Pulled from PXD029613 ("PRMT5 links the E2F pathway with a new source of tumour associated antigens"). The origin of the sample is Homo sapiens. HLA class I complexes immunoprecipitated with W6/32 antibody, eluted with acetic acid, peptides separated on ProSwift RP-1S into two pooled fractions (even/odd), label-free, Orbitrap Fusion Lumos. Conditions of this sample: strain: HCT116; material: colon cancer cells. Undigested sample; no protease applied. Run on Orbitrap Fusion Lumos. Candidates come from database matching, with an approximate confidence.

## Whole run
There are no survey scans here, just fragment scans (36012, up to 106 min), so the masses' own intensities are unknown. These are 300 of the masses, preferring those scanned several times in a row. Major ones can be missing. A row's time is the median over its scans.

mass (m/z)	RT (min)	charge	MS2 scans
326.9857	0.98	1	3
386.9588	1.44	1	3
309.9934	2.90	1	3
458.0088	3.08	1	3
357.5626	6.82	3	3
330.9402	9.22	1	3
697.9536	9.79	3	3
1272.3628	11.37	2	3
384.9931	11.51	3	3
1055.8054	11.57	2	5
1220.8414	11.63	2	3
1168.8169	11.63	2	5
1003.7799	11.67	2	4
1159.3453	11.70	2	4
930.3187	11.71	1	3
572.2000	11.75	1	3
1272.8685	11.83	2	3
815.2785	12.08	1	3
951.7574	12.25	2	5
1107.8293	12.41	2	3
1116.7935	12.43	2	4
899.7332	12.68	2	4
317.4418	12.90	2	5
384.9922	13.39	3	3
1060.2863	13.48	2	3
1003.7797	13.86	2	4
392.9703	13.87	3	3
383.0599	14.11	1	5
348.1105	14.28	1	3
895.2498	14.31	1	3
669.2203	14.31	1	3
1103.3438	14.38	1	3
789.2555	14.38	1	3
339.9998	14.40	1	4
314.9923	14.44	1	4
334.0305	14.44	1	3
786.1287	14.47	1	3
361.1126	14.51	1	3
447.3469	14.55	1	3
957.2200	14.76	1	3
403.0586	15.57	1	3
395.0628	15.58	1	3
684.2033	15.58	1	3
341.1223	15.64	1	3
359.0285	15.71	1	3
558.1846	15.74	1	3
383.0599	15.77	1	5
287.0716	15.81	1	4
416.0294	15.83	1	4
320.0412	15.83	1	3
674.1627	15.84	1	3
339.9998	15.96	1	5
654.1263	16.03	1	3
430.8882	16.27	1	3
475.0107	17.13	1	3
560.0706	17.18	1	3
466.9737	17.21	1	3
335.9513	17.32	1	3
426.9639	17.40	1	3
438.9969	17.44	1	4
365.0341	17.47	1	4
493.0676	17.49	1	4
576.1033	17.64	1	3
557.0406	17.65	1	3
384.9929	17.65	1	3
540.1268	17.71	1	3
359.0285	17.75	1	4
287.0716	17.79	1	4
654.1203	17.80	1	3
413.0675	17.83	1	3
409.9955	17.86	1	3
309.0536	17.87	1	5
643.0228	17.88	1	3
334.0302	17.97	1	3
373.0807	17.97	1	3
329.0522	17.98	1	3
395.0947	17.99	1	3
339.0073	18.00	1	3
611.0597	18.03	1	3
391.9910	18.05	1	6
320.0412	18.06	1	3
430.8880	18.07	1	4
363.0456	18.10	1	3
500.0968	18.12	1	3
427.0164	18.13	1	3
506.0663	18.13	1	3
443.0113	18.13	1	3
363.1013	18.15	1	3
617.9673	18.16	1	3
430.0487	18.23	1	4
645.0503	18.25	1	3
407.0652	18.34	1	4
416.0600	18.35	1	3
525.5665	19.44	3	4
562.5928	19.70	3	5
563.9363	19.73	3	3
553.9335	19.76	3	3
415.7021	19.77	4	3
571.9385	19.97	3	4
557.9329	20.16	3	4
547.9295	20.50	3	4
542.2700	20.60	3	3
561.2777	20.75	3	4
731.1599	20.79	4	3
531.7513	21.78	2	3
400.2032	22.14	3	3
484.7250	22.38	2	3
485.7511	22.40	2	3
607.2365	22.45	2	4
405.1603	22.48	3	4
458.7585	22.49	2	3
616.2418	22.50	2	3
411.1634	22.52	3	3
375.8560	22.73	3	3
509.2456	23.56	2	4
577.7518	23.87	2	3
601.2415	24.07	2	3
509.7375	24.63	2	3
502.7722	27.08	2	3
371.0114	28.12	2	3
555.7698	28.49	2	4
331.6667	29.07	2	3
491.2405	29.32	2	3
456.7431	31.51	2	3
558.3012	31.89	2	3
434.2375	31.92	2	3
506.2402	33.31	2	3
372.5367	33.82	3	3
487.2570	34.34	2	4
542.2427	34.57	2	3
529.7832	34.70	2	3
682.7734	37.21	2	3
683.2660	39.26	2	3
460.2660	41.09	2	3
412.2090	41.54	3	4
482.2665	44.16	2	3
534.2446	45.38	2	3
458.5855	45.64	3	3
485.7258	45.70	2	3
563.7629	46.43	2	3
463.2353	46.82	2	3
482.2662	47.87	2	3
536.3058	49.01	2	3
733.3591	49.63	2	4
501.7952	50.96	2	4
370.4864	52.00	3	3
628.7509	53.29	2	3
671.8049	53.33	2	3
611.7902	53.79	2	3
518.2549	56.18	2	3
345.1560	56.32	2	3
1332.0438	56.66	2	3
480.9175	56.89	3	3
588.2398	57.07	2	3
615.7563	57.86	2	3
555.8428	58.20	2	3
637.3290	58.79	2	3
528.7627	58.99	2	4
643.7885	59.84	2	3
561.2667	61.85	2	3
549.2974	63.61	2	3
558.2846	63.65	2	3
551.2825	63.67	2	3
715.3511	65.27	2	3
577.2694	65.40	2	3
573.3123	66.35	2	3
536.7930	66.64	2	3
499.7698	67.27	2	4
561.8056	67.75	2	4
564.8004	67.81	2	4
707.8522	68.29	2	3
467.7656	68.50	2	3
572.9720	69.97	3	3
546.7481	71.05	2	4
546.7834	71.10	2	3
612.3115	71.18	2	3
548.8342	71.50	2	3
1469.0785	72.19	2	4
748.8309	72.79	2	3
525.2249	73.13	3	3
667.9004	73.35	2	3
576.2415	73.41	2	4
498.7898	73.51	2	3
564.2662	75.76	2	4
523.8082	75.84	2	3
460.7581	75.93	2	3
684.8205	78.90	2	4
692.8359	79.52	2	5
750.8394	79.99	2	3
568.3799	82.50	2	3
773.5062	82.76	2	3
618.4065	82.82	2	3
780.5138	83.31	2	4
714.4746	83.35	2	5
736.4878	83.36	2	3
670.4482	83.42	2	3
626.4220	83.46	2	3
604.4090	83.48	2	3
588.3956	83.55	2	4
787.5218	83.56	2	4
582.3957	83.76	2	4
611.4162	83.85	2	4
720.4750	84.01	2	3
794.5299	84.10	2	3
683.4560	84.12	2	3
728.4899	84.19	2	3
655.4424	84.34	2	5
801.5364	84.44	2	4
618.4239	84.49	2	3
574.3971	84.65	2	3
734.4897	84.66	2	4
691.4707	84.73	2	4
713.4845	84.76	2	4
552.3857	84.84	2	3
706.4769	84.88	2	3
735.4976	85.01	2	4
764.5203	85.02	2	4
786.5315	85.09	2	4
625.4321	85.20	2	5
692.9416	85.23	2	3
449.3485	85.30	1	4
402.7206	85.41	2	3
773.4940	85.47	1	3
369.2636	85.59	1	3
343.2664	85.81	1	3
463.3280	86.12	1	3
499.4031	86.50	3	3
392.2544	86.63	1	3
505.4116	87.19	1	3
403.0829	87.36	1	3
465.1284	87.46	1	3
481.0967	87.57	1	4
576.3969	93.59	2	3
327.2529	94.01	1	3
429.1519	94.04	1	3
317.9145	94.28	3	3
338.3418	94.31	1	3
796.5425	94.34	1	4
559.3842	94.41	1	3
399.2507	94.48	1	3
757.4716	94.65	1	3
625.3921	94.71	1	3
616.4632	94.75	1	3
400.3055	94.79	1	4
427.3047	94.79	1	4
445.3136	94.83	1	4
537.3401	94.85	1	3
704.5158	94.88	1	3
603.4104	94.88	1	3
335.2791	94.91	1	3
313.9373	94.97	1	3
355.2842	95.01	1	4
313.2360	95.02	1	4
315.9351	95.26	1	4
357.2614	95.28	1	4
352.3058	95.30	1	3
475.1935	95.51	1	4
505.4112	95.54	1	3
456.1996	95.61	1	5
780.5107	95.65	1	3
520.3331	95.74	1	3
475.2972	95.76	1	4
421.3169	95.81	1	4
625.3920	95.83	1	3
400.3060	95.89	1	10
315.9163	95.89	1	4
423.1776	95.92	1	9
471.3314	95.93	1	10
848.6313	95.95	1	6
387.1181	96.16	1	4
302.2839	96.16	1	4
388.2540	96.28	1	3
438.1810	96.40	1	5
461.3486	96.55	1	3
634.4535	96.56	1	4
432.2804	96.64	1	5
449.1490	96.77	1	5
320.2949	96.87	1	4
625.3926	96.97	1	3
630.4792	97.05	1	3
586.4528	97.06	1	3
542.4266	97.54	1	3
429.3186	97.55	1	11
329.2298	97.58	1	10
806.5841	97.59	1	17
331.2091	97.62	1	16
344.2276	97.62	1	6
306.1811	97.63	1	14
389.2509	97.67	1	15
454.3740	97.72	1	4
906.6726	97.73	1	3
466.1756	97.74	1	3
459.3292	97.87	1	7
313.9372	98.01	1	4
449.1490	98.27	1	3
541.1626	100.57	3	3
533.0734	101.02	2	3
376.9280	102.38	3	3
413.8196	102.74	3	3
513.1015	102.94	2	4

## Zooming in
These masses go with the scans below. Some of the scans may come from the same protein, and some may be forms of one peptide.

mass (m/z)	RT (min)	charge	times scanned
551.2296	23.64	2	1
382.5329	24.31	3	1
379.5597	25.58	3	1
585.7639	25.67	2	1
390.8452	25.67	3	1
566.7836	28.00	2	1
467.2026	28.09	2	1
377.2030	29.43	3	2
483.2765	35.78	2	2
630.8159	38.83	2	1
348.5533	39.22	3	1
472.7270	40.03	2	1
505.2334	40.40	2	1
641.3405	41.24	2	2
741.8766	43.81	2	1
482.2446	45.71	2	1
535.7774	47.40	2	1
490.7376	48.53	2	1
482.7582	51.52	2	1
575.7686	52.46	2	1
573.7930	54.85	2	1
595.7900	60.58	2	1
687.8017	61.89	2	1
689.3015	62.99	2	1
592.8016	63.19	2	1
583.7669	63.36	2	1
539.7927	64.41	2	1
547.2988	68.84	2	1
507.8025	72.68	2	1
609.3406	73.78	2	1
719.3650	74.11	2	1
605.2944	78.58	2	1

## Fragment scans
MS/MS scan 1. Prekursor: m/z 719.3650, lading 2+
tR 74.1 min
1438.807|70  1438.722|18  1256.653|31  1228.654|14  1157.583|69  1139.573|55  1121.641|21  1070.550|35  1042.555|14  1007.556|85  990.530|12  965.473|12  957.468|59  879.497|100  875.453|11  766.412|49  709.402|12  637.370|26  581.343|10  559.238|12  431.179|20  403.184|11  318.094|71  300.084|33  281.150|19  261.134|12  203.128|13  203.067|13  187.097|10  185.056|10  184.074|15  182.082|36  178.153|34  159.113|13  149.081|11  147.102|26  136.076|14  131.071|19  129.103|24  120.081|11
Ranking:
- DSDLQLERISVY: 99%
Source protein: Tubulin beta-3 chain (TUBB3, Q13509)
Annotation: 182.082 [y1], 281.150 [y2], 637.370 [y5], 766.412 [y6], 879.497 [y7], 1007.556 [y8], 203.067 [b2], 318.094 [b3], 431.179 [b4], 559.238 [b5], 957.468 [b8], 1070.550 [b9], 1157.583 [b10], 1256.653 [b11], 990.530 [y8-17], 185.056 [b2-18], 300.084 [b3-18], 1139.573 [b10-18], 403.184 [a4], 1042.555 [a9], 1228.654 [a11], 136.076 [immonium Y]

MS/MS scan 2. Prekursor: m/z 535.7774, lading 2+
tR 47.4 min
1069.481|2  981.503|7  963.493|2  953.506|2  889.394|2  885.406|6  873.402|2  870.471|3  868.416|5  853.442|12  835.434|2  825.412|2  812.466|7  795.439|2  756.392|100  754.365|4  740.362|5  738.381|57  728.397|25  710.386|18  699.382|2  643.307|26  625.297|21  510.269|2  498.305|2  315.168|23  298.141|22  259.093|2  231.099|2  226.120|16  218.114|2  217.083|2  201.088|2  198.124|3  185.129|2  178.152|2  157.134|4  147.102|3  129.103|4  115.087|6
Ranking:
- EELRDIPQA: 99%
Source protein: Disheveled-associated activator of morphogenesis 1 (DAAM1, Q9Y4D1)
Annotation: 218.114 [y2], 315.168 [y3], 699.382 [y6], 812.466 [y7], 259.093 [b2], 643.307 [b5], 756.392 [b6], 853.442 [b7], 981.503 [b8], 201.088 [y2-17], 298.141 [y3-17], 795.439 [y7-17], 510.269 [b4-18], 625.297 [b5-18], 738.381 [b6-18], 835.434 [b7-18], 963.493 [b8-18], 231.099 [a2], 728.397 [a6], 953.506 [a8], 198.124 [internal PQ-28], 226.120 [internal PQ], 498.305 [internal LRDI]

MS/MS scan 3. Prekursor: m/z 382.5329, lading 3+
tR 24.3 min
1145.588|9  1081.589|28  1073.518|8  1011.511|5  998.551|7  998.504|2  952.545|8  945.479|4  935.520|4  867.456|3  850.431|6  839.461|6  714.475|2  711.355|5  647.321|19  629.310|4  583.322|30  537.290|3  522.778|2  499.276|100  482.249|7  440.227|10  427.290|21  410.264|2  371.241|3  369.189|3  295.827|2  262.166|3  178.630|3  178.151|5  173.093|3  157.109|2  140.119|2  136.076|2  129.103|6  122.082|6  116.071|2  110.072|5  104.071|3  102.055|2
Ranking:
- RRADPDRLM(ox): 99%
Source protein: Junctional cadherin 5-associated protein (JCAD, Q9P266)
Annotation: 647.321 [y5], 157.109 [b2^2+], 499.276 [b4], 711.355 [b6], 867.456 [b7], 102.055 [y1-64], 371.241 [y3-64], 583.322 [y5-64], 629.310 [y5-18], 482.249 [b4-17], 850.431 [b7-17], 839.461 [a7], 1145.588 [p], 369.189 [internal PDR], 440.227 [internal RADP]

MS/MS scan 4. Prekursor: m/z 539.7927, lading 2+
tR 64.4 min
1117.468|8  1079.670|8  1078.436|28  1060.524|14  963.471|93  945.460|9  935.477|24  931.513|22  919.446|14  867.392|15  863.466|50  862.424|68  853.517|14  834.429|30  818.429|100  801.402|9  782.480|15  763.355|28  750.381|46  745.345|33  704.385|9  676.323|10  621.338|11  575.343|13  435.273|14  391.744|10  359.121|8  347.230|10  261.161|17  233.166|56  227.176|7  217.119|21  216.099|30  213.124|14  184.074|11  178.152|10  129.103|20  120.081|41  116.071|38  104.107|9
Ranking:
- FLNEEVKSL: 65%
- FLNEDISKL: 25%
Different peptides fit this precursor.
Annotation, assuming the first: 347.230 [y3], 575.343 [y5], 704.385 [y6], 818.429 [y7], 931.513 [y8], 261.161 [b2], 801.402 [y7-17], 233.166 [a2], 120.081 [immonium F]

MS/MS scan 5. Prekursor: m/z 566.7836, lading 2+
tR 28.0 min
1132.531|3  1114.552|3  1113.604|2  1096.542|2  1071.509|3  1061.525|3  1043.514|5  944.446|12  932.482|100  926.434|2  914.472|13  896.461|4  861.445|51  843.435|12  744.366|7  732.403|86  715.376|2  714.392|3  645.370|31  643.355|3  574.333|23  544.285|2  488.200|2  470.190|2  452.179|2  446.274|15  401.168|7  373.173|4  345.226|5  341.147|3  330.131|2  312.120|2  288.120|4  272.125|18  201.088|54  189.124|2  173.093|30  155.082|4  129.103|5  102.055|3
Ranking:
- AEAESAQTRVA: 99%
Source protein: A-kinase anchor protein 8 (AKAP8, O43823)
Annotation: 189.124 [y2], 345.226 [y3], 446.274 [y4], 574.333 [y5], 645.370 [y6], 732.403 [y7], 861.445 [y8], 932.482 [y9], 1061.525 [y10], 201.088 [b2], 272.125 [b3], 401.168 [b4], 488.200 [b5], 944.446 [b9], 1043.514 [b10], 714.392 [y7-18], 715.376 [y7-17], 843.435 [y8-18], 914.472 [y9-18], 470.190 [b5-18], 926.434 [b9-18], 173.093 [a2], 373.173 [a4], 288.120 [internal AES], 312.120 [internal EAE-18], 330.131 [internal EAE], 102.055 [immonium E]

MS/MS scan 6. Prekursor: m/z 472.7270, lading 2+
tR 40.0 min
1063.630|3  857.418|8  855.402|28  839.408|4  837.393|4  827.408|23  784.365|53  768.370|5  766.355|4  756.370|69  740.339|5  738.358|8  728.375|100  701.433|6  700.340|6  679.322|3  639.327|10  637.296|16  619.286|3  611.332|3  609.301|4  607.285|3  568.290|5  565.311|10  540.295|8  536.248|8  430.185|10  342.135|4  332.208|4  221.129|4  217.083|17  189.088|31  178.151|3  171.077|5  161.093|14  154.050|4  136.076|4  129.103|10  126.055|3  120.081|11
Ranking:
- SEYRTFAA: 99%
Source protein: Condensin-2 complex subunit D3 (NCAPD3, P42695)
Annotation: 161.093 [y2], 565.311 [y5], 728.375 [y6], 857.418 [y7], 217.083 [b2], 536.248 [b4], 637.296 [b5], 784.365 [b6], 855.402 [b7], 839.408 [y7-18], 619.286 [b5-18], 766.355 [b6-18], 837.393 [b7-18], 189.088 [a2], 609.301 [a5], 756.370 [a6], 827.408 [a7], 568.290 [internal YRTF], 120.081 [immonium F], 136.076 [immonium Y]

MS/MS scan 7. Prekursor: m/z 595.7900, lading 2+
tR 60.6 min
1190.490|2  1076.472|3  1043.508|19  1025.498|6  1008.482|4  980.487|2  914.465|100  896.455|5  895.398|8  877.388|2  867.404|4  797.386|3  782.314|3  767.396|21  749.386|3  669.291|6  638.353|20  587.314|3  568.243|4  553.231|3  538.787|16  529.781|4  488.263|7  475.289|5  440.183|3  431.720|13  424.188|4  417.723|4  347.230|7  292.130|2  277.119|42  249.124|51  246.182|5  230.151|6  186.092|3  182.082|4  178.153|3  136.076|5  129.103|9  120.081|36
Ranking:
- FEFEYQTKV: 99%
Source protein: Asparagine synthetase [glutamine-hydrolyzing] (ASNS, P08243)
Annotation: 246.182 [y2], 347.230 [y3], 475.289 [y4], 638.353 [y5], 767.396 [y6], 914.465 [y7], 1043.508 [y8], 277.119 [b2], 424.188 [b3], 553.231 [b4], 749.386 [y6-18], 896.455 [y7-18], 1025.498 [y8-18], 249.124 [a2], 230.151 [internal TK], 292.130 [internal YQ], 440.183 [internal FEY], 568.243 [internal FEYQ], 120.081 [immonium F], 136.076 [immonium Y]

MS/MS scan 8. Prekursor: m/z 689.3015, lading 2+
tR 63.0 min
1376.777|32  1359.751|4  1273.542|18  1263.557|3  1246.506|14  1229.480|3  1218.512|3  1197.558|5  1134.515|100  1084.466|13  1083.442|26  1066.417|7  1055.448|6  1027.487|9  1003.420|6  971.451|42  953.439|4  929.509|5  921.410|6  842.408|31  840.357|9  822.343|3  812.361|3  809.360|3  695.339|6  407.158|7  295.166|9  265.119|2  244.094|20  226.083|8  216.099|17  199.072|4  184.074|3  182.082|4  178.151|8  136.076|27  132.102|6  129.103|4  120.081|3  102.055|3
Ranking:
- NEYEFRDEYL: 99%
Source protein: Lysosomal cholesterol signaling protein (GPR155, Q7Z3F1)
Annotation: 132.102 [y1], 295.166 [y2], 695.339 [y5], 842.408 [y6], 971.451 [y7], 1134.515 [y8], 1263.557 [y9], 244.094 [b2], 407.158 [b3], 1083.442 [b8], 1246.506 [b9], 953.439 [y7-18], 226.083 [b2-18], 822.343 [b6-17], 1066.417 [b8-17], 1229.480 [b9-17], 216.099 [a2], 1055.448 [a8], 1218.512 [a9], 102.055 [immonium E], 120.081 [immonium F], 136.076 [immonium Y]

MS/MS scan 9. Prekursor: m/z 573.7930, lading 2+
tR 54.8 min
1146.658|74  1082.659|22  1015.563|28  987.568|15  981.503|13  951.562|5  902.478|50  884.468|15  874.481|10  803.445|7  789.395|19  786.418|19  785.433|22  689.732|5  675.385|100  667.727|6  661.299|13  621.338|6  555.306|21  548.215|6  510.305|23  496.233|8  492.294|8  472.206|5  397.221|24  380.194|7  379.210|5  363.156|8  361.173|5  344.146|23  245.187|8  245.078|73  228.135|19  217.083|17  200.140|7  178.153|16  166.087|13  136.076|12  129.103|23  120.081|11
Ranking:
- DEVQPNGKIF: 90%
Source protein: Fatty acid CoA ligase Acsl3 (ACSL3, O95573)
Annotation: 166.087 [y1], 675.385 [y6], 803.445 [y7], 245.078 [b2], 344.146 [b3], 472.206 [b4], 981.503 [b9], 786.418 [y7-17], 217.083 [a2], 397.221 [internal PNGK], 510.305 [internal PNGKI], 120.081 [immonium F]

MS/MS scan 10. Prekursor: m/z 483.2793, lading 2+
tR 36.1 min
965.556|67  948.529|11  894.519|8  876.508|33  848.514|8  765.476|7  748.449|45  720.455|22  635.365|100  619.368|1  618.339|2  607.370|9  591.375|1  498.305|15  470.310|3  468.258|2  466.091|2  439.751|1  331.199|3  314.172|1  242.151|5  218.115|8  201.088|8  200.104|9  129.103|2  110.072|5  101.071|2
Ranking:
- REIVHIQA: 50%
- REIVHLQA: 50%
Leucine and isoleucine cannot be told apart here.
Source protein: Tubulin beta chain (TUBB, P07437) (or a close relative)
Annotation, assuming the first: 218.115 [y2], 331.199 [y3], 468.258 [y4], 498.305 [b4], 635.365 [b5], 748.449 [b6], 876.508 [b7], 200.104 [y2-18], 201.088 [y2-17], 314.172 [y3-17], 618.339 [b5-17], 470.310 [a4], 607.370 [a5], 720.455 [a6], 848.514 [a7], 965.556 [p], 242.151 [internal IQ], 101.071 [immonium Q], 110.072 [immonium H]

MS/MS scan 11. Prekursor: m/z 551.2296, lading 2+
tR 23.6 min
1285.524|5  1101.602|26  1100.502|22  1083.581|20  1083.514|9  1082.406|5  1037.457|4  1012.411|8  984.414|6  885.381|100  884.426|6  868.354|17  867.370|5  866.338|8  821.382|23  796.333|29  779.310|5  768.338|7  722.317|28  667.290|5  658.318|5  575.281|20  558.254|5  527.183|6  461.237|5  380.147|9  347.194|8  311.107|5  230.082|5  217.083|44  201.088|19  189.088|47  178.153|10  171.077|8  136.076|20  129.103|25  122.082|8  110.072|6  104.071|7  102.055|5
Ranking:
- SEYM(ox)NNKEA: 99%
Source protein: Protein Red (IK, Q13123)
Annotation: 347.194 [y3], 461.237 [y4], 575.281 [y5], 722.317 [y6], 885.381 [y7], 217.083 [b2], 380.147 [b3], 527.183 [b4], 1012.411 [b8], 201.088 [y2-18], 558.254 [y5-17], 658.318 [y6-64], 821.382 [y7-64], 867.370 [y7-18], 868.354 [y7-17], 866.338 [b7-17], 189.088 [a2], 984.414 [a8], 311.107 [internal YM(ox)], 102.055 [immonium E], 136.076 [immonium Y]

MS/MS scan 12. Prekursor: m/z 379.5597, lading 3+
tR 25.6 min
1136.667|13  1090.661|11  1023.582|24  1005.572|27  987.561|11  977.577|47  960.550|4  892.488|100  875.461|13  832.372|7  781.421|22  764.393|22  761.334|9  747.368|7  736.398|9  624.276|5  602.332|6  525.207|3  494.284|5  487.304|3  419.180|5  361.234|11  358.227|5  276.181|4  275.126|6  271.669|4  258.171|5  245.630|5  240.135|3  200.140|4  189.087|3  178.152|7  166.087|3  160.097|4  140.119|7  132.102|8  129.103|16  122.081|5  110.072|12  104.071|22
Ranking:
- RRHNAEKLL: 90%
Source protein: Zinc finger protein 24 (ZNF24, P17028)
Annotation: 132.102 [y1], 764.393 [b6], 892.488 [b7], 1005.572 [b8], 747.368 [b6-17], 875.461 [b7-17], 987.561 [b8-18], 494.284 [b8-18^2+], 736.398 [a6], 977.577 [a8], 1136.667 [p], 110.072 [immonium H]

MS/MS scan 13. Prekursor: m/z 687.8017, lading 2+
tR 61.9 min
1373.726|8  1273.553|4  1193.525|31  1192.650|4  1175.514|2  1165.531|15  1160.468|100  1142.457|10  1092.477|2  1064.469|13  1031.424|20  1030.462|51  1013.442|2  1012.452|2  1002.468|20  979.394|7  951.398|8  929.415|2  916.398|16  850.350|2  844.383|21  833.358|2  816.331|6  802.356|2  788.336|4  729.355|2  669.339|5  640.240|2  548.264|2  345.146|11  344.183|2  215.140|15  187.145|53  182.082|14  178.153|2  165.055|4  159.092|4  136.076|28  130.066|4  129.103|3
Ranking:
- TLEDNRDWYY: 99%
Source protein: 3',5'-cyclic-AMP phosphodiesterase 4A (PDE4A, P27815)
Annotation: 182.082 [y1], 345.146 [y2], 802.356 [y5], 916.398 [y6], 1031.424 [y7], 1160.468 [y8], 1273.553 [y9], 215.140 [b2], 344.183 [b3], 729.355 [b6], 844.383 [b7], 1030.462 [b8], 1193.525 [b9], 1142.457 [y8-18], 1012.452 [b8-18], 1013.442 [b8-17], 1175.514 [b9-18], 187.145 [a2], 1002.468 [a8], 1165.531 [a9], 136.076 [immonium Y], 159.092 [immonium W]

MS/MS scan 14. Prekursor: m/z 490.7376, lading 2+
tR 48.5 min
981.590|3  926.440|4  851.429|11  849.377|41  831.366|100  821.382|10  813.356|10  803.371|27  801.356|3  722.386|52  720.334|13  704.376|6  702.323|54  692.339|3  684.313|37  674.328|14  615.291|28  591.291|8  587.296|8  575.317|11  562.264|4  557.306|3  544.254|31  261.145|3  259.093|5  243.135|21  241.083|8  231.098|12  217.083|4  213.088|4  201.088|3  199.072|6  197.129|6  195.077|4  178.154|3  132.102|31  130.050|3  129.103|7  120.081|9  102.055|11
Ranking:
- EEFRASEL: 99%
Source protein: RNA helicase aquarius (AQR, O60306)
Annotation: 132.102 [y1], 261.145 [y2], 575.317 [y5], 722.386 [y6], 851.429 [y7], 259.093 [b2], 562.264 [b4], 720.334 [b6], 849.377 [b7], 243.135 [y2-18], 557.306 [y5-18], 704.376 [y6-18], 241.083 [b2-18], 544.254 [b4-18], 615.291 [b5-18], 702.323 [b6-18], 831.366 [b7-18], 102.055 [a1], 231.098 [a2], 692.339 [a6], 821.382 [a7], 199.072 [internal SE-18], 217.083 [internal SE], 120.081 [immonium F]

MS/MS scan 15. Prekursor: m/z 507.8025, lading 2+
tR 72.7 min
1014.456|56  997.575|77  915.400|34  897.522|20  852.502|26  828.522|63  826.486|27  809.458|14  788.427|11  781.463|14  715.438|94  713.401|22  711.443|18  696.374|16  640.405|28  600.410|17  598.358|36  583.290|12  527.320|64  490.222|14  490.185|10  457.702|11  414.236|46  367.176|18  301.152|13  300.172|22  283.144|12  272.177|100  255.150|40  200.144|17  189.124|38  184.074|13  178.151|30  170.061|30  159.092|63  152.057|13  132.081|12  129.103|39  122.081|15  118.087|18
Ranking:
- WLDGKIIAV: 99%
Source protein: Arginyl-tRNA--protein transferase 1 (ATE1, O95260)
Annotation: 118.087 [y1], 189.124 [y2], 600.410 [y6], 715.438 [y7], 828.522 [y8], 300.172 [b2], 713.401 [b6], 826.486 [b7], 897.522 [b8], 583.290 [b5-17], 696.374 [b6-17], 809.458 [b7-17], 272.177 [a2], 301.152 [internal DGK], 414.236 [internal LDGK], 159.092 [immonium W]

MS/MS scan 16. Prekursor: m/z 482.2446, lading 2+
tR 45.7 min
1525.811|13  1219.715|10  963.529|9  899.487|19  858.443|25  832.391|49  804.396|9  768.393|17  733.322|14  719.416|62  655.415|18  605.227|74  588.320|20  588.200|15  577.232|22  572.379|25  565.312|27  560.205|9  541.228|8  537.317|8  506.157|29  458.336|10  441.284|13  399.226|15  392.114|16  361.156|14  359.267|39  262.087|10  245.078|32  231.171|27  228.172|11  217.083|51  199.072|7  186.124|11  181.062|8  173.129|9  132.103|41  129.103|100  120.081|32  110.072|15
Ranking:
- DEM(ox)NVKVL: 99%
Source protein: Myosin light polypeptide 6 (MYL6, P60660)
Annotation: 132.103 [y1], 231.171 [y2], 359.267 [y3], 458.336 [y4], 572.379 [y5], 719.416 [y6], 245.078 [b2], 392.114 [b3], 506.157 [b4], 605.227 [b5], 733.322 [b6], 832.391 [b7], 655.415 [y6-64], 541.228 [b5-64], 588.200 [b5-17], 768.393 [b7-64], 217.083 [a2], 577.232 [a5], 804.396 [a7], 228.172 [internal VK], 262.087 [internal M(ox)N], 361.156 [internal M(ox)NV], 441.284 [internal NVKV]

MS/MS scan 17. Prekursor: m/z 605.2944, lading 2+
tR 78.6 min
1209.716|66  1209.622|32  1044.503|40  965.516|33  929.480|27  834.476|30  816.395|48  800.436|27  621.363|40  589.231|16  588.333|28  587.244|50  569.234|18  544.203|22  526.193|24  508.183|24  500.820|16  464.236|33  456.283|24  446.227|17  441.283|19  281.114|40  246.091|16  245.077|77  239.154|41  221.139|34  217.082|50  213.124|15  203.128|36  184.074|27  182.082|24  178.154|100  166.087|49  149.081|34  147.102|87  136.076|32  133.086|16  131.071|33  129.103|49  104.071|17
Ranking:
- DEMNVKVLDF: 99%
Source protein: Myosin light polypeptide 6 (MYL6, P60660)
Annotation: 166.087 [y1], 281.114 [y2], 621.363 [y5], 834.476 [y7], 965.516 [y8], 245.077 [b2], 589.231 [b5], 816.395 [b7], 929.480 [b8], 1044.503 [b9], 217.082 [a2], 441.283 [internal NVKV], 456.283 [internal KVLD]

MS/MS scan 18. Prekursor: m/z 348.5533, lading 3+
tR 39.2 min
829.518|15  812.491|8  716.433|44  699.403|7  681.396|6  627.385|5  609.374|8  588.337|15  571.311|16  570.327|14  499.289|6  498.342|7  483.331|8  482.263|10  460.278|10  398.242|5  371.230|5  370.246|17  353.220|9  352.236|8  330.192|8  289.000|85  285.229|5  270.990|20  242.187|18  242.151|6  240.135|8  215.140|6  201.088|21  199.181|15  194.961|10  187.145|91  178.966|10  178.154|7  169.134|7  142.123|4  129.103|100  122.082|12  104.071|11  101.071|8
Ranking:
- TLLKQLKEA: 99%
Source protein: Asparagine synthetase [glutamine-hydrolyzing] (ASNS, P08243)
Annotation: 460.278 [y4], 588.337 [y5], 716.433 [y6], 829.518 [y7], 215.140 [b2], 201.088 [y2-18], 570.327 [y5-18], 571.311 [y5-17], 699.403 [y6-17], 812.491 [y7-17], 187.145 [a2], 353.220 [internal LKE-18], 370.246 [internal LKQ], 371.230 [internal LKE], 483.331 [internal LLKQ], 498.342 [internal KQLK], 499.289 [internal QLKE], 101.071 [immonium Q]

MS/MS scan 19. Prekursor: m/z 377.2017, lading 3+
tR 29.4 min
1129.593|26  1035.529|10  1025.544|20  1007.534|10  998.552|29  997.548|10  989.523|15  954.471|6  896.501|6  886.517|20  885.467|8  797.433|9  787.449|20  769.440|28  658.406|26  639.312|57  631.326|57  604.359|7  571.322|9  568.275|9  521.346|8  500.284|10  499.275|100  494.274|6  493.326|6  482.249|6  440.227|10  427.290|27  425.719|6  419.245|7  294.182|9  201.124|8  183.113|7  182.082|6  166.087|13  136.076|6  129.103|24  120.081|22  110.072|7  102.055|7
Ranking:
- RRADPDRLM: 90%
Source protein: Junctional cadherin 5-associated protein (JCAD, Q9P266)
Annotation: 419.245 [y3], 631.326 [y5], 499.275 [b4], 482.249 [b4-17], 425.719 [b7-17^2+], 1129.593 [p], 440.227 [internal RADP]

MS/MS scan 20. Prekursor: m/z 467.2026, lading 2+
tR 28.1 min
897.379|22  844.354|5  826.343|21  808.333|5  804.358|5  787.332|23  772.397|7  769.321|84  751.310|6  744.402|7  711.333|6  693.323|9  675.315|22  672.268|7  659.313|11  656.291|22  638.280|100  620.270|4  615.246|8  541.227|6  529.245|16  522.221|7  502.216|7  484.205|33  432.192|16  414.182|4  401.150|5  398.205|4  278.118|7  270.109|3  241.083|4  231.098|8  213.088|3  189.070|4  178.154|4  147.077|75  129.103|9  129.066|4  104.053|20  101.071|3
Ranking:
- EEKDPGMGA: 99%
Source protein: 60 kDa heat shock protein, mitochondrial (HSPD1, P10809)
Annotation: 147.077 [y2], 278.118 [y3], 432.192 [y5], 675.315 [y7], 804.358 [y8], 502.216 [b4], 656.291 [b6], 787.332 [b7], 844.354 [b8], 129.066 [y2-18], 241.083 [b2-18], 484.205 [b4-18], 638.280 [b6-18], 769.321 [b7-18], 826.343 [b8-18], 231.098 [a2], 189.070 [internal GM], 213.088 [internal DP], 270.109 [internal DPG], 398.205 [internal KDPG], 401.150 [internal DPGM], 104.053 [immonium M]

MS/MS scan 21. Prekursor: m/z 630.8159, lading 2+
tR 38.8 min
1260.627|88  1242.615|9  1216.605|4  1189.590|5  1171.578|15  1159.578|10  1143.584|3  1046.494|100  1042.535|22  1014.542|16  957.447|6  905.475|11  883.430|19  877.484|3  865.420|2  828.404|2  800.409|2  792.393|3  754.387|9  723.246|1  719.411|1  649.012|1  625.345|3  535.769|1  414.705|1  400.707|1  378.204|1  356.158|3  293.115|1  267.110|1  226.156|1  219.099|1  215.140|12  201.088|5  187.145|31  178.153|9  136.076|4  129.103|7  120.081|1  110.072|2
Ranking:
- TLYEERLHEA: 99%
Source protein: Myosin-15 (MYH15, Q9Y2K3)
Annotation: 219.099 [y2], 356.158 [y3], 625.345 [y5], 754.387 [y6], 883.430 [y7], 1046.494 [y8], 1159.578 [y9], 215.140 [b2], 378.204 [b3], 792.393 [b6], 905.475 [b7], 1042.535 [b8], 1171.578 [b9], 201.088 [y2-18], 865.420 [y7-18], 187.145 [a2], 877.484 [a7], 1014.542 [a8], 1143.584 [a9], 1260.627 [p], 267.110 [internal HE], 293.115 [internal YE], 110.072 [immonium H], 136.076 [immonium Y]

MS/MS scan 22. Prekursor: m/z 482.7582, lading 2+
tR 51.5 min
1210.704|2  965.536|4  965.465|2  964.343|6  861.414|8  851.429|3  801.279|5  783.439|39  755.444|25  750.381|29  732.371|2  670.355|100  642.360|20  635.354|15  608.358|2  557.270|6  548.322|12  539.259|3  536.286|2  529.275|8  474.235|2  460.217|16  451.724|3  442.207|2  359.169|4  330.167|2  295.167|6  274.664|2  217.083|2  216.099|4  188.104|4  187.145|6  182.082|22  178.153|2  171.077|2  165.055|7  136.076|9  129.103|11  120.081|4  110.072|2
Ranking:
- LTSDPRLY: 65%
- LTDSPRLY: 30%
The peaks leave doubt about the order of one residue pair.
Source protein: Phospholipid-transporting ATPase IG (ATP11C, Q8NB49), if the peptide is right
Annotation, assuming the first: 182.082 [y1], 295.167 [y2], 548.322 [y4], 274.664 [y4^2+], 750.381 [y6], 851.429 [y7], 670.355 [b6], 783.439 [b7], 732.371 [y6-18], 187.145 [a2], 642.360 [a6], 755.444 [a7], 136.076 [immonium Y]

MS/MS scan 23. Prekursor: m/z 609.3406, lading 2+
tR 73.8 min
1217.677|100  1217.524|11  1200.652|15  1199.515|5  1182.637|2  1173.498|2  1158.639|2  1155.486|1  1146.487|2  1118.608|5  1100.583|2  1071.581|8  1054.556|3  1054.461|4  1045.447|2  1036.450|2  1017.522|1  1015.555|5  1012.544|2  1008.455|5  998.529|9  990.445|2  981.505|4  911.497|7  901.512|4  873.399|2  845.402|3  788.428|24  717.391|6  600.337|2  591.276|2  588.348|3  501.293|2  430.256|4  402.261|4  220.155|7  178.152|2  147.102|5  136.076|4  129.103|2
Ranking: unassigned

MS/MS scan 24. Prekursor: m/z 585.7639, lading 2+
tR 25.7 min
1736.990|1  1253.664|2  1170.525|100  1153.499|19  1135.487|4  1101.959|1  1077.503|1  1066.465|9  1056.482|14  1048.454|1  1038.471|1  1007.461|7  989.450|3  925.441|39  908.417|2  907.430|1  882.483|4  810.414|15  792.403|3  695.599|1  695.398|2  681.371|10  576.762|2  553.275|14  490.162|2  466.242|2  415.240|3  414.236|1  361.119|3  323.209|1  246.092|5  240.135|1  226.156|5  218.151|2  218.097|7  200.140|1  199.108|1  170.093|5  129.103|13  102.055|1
Ranking:
- NMDEKSQRY: 99%
Source protein: ATP-sensitive inward rectifier potassium channel 12 (KCNJ12, Q14500) (or a close relative)
Annotation: 466.242 [y3], 553.275 [y4], 681.371 [y5], 810.414 [y6], 925.441 [y7], 1056.482 [y8], 246.092 [b2], 361.119 [b3], 490.162 [b4], 989.450 [b8], 792.403 [y6-18], 907.430 [y7-18], 908.417 [y7-17], 1038.471 [y8-18], 218.097 [a2], 576.762 [p-18^2+], 1170.525 [p], 102.055 [immonium E]

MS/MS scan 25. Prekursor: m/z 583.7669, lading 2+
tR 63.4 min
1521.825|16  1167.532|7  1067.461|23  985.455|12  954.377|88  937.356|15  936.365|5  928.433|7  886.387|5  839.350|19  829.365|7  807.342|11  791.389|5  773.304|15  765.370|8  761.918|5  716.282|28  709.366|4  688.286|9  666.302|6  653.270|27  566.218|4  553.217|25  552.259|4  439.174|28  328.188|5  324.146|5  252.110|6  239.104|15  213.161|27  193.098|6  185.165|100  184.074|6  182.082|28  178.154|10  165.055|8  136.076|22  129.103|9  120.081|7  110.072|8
Ranking:
- VIDWHNYGY: 99%
Source protein: Chitobiosyldiphosphodolichol beta-mannosyltransferase (ALG1, Q9BT22)
Annotation: 182.082 [y1], 239.104 [y2], 653.270 [y5], 839.350 [y6], 954.377 [y7], 1067.461 [y8], 213.161 [b2], 328.188 [b3], 765.370 [b6], 928.433 [b7], 985.455 [b8], 936.365 [y7-18], 937.356 [y7-17], 185.165 [a2], 252.110 [internal HN], 324.146 [internal WH], 439.174 [internal DWH], 552.259 [internal IDWH], 553.217 [internal DWHN], 110.072 [immonium H], 136.076 [immonium Y]

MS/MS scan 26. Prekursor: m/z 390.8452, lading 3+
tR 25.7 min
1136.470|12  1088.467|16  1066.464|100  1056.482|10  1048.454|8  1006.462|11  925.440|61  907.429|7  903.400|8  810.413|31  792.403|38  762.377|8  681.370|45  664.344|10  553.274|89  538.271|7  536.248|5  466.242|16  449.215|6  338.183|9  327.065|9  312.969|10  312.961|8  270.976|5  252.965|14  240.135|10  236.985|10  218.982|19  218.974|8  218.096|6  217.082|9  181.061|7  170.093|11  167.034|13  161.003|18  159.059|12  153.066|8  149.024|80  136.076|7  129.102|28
The same neutral mass as scan 24, at another charge and at about the same time. The peaks in common include that scan's y3, y4, y5, y6, y7 and y8.
Ranking:
- NMDEKSQRY: 99%
Source protein: ATP-sensitive inward rectifier potassium channel 12 (KCNJ12, Q14500) (or a close relative)
Annotation: 338.183 [y2], 466.242 [y3], 553.274 [y4], 681.370 [y5], 810.413 [y6], 925.440 [y7], 1056.482 [y8], 449.215 [y3-17], 536.248 [y4-17], 664.344 [y5-17], 792.403 [y6-18], 907.429 [y7-18], 218.096 [a2], 136.076 [immonium Y]

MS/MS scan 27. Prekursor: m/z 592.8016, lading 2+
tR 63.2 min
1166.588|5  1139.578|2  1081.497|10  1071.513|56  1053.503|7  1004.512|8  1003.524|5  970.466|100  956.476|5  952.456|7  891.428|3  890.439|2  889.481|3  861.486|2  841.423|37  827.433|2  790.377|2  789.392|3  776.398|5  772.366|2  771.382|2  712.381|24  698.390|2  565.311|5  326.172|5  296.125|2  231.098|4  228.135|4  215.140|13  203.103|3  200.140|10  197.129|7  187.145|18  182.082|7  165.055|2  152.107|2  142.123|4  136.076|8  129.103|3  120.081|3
Ranking:
- LTEEFRLNY: 99%
Source protein: AarF domain-containing protein kinase 1 (ADCK1, Q86TW2)
Annotation: 182.082 [y1], 296.125 [y2], 565.311 [y4], 712.381 [y5], 841.423 [y6], 970.466 [y7], 1071.513 [y8], 215.140 [b2], 776.398 [b6], 889.481 [b7], 1003.524 [b8], 952.456 [y7-18], 1053.503 [y8-18], 197.129 [b2-18], 326.172 [b3-18], 187.145 [a2], 861.486 [a7], 200.140 [internal LN-28], 203.103 [internal TE-28], 228.135 [internal LN], 231.098 [internal TE], 120.081 [immonium F], 136.076 [immonium Y]

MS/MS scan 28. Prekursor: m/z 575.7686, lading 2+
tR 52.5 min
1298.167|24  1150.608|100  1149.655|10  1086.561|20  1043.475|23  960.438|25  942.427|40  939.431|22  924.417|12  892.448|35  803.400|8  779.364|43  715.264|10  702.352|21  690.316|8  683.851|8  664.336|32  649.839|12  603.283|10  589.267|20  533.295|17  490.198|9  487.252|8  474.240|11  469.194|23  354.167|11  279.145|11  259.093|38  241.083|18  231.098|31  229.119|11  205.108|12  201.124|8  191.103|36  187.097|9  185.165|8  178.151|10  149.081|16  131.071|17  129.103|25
Ranking:
- EELDMDKVTA: 99%
Source protein: Zinc finger protein 704 (ZNF704, Q6ZNC4)
Annotation: 191.103 [y2], 533.295 [y5], 664.336 [y6], 779.364 [y7], 892.448 [y8], 259.093 [b2], 960.438 [b8], 241.083 [b2-18], 354.167 [b3-18], 469.194 [b4-18], 715.264 [b6-18], 942.427 [b8-18], 1043.475 [b9-18], 231.098 [a2], 201.124 [internal VT], 229.119 [internal LD], 474.240 [internal MDKV], 490.198 [internal DMDK]

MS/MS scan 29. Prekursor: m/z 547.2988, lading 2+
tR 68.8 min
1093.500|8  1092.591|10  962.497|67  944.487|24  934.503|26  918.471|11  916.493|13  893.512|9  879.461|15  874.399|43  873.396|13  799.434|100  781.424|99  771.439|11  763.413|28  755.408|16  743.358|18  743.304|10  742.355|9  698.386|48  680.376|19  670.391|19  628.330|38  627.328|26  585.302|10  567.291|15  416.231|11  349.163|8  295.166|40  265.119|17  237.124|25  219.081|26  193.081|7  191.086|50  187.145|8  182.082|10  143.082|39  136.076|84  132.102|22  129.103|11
Ranking:
- EADRLITYL: 99%
Source protein: Cullin-4B (CUL4B, Q13620)
Annotation: 132.102 [y1], 295.166 [y2], 893.512 [y7], 585.302 [b5], 698.386 [b6], 799.434 [b7], 962.497 [b8], 567.291 [b5-18], 680.376 [b6-18], 781.424 [b7-18], 944.487 [b8-18], 670.391 [a6], 771.439 [a7], 934.503 [a8], 237.124 [internal TY-28], 265.119 [internal TY], 136.076 [immonium Y]
Probably mixed in: SMMDPNHFL, charge 2, m/z 546.24; its peaks: 219.081 [b2], 416.231 [y3], 627.328 [y5], 742.355 [y6], 873.396 [y7]

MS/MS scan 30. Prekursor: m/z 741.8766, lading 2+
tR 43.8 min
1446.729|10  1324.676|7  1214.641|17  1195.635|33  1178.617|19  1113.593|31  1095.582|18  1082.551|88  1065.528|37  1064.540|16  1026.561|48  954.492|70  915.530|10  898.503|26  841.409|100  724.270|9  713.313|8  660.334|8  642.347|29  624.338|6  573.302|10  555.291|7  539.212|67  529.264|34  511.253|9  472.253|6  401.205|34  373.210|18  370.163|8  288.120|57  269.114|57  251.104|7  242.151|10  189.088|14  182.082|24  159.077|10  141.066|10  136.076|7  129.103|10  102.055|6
Ranking:
- ASEIQIKQQSTSY: 99%
Source protein: Thyroid receptor-interacting protein 11 (TRIP11, Q15643)
Annotation: 182.082 [y1], 269.114 [y2], 370.163 [y3], 713.313 [y6], 841.409 [y7], 954.492 [y8], 1082.551 [y9], 1195.635 [y10], 1324.676 [y11], 159.077 [b2], 288.120 [b3], 401.205 [b4], 529.264 [b5], 642.347 [b6], 898.503 [b8], 1026.561 [b9], 1113.593 [b10], 1214.641 [b11], 251.104 [y2-18], 1064.540 [y9-18], 1065.528 [y9-17], 1178.617 [y10-17], 141.066 [b2-18], 511.253 [b5-18], 624.338 [b6-18], 1095.582 [b10-18], 373.210 [a4], 189.088 [internal ST], 242.151 [internal IQ], 472.253 [internal KQQS], 102.055 [immonium E], 136.076 [immonium Y]

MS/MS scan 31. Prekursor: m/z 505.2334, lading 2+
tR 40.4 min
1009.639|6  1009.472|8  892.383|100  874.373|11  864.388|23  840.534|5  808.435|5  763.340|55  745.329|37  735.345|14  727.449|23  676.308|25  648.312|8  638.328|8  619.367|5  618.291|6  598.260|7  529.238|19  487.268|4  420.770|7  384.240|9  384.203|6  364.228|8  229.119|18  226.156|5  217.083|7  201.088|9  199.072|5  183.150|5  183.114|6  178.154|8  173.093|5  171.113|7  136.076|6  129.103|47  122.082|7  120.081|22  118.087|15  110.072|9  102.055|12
Ranking:
- AERGDFSEV: 95%
Source protein: Protein adenylyltransferase SelO, mitochondrial (SELENOO, Q9BVL4)
Annotation: 118.087 [y1], 201.088 [b2], 529.238 [b5], 676.308 [b6], 763.340 [b7], 892.383 [b8], 229.119 [y2-18], 745.329 [b7-18], 874.373 [b8-18], 173.093 [a2], 648.312 [a6], 735.345 [a7], 864.388 [a8], 199.072 [internal SE-18], 217.083 [internal SE], 102.055 [immonium E], 120.081 [immonium F]

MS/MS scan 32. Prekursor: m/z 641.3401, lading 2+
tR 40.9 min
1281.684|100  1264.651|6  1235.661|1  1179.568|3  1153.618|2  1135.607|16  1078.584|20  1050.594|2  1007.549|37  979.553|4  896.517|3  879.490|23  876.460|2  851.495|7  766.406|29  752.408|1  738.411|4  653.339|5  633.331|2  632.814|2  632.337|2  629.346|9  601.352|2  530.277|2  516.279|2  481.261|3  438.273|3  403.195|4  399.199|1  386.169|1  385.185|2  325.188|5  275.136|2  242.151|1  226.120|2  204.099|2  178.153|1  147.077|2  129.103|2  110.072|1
Ranking:
- MREIVHIQAGQ: 50%
- MREIVHLQAGQ: 50%
Leucine and isoleucine cannot be told apart here.
Source protein: Tubulin beta chain (TUBB, P07437) (or a close relative)
Annotation, assuming the first: 147.077 [y1], 204.099 [y2], 275.136 [y3], 403.195 [y4], 516.279 [y5], 653.339 [y6], 752.408 [y7], 530.277 [b4], 629.346 [b5], 766.406 [b6], 879.490 [b7], 1007.549 [b8], 1078.584 [b9], 1135.607 [b10], 385.185 [y4-18], 386.169 [y4-17], 601.352 [a5], 738.411 [a6], 851.495 [a7], 979.553 [a8], 1050.594 [a9], 632.337 [p-18^2+], 1281.684 [p], 242.151 [internal IQ], 110.072 [immonium H]

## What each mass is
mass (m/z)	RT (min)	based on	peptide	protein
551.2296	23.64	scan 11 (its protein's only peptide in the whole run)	SEYM(ox)NNKEA	IK (rests on one peptide)
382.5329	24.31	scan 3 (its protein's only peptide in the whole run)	RRADPDRLM(ox)	JCAD (rests on one peptide)
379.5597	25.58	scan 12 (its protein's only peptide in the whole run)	RRHNAEKLL	ZNF24 (rests on one peptide)
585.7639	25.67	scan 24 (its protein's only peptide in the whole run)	NMDEKSQRY	KCNJ12 (or a close relative) (rests on one peptide)
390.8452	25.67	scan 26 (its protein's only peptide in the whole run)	NMDEKSQRY	KCNJ12 (or a close relative) (rests on one peptide)
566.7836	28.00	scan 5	AEAESAQTRVA	AKAP8
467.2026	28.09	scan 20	EEKDPGMGA	HSPD1
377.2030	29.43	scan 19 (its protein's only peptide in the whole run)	RRADPDRLM	JCAD (rests on one peptide)
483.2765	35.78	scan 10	REIVHIQA (I or L uncertain)	TUBB (or a close relative)
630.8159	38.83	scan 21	TLYEERLHEA	MYH15
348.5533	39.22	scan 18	TLLKQLKEA	ASNS
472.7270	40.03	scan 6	SEYRTFAA	NCAPD3
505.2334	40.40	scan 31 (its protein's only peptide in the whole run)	AERGDFSEV	SELENOO (rests on one peptide)
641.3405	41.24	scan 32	MREIVHIQAGQ (I or L uncertain)	TUBB (or a close relative)
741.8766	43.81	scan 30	ASEIQIKQQSTSY	TRIP11
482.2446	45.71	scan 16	DEM(ox)NVKVL	MYL6
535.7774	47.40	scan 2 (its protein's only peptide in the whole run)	EELRDIPQA	DAAM1 (rests on one peptide)
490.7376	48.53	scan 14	EEFRASEL	AQR
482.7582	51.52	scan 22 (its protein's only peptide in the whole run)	LTSDPRLY (uncertain)	ATP11C, if the peptide is right (rests on one peptide)
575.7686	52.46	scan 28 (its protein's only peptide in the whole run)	EELDMDKVTA	ZNF704 (rests on one peptide)
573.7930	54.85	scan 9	DEVQPNGKIF	ACSL3
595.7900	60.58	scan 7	FEFEYQTKV	ASNS
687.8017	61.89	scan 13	TLEDNRDWYY	PDE4A
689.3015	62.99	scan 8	NEYEFRDEYL	GPR155
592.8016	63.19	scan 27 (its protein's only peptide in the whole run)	LTEEFRLNY	ADCK1 (rests on one peptide)
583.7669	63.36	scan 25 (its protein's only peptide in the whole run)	VIDWHNYGY	ALG1 (rests on one peptide)
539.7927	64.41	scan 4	FLNEEVKSL (uncertain)	-
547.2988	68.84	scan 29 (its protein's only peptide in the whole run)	EADRLITYL	CUL4B (rests on one peptide)
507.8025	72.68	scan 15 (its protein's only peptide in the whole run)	WLDGKIIAV	ATE1 (rests on one peptide)
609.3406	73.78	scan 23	unlabelled	-
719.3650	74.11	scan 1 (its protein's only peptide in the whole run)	DSDLQLERISVY	TUBB3 (rests on one peptide)
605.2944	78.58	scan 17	DEMNVKVLDF	MYL6

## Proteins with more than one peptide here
- Scans 7 and 18: 2 peptides of Asparagine synthetase [glutamine-hydrolyzing] (ASNS, P08243). These scans cover residues 88-96 and 269-277 of its 561 residues.
- Scans 10 and 32: 2 peptides of Tubulin beta chain (TUBB, P07437). These scans cover residues 1-11 of its 444 residues. Each could also come from a close relative.
- Scans 16 and 17: 2 peptides of Myosin light polypeptide 6 (MYL6, P60660). These scans cover residues 58-67 of its 151 residues.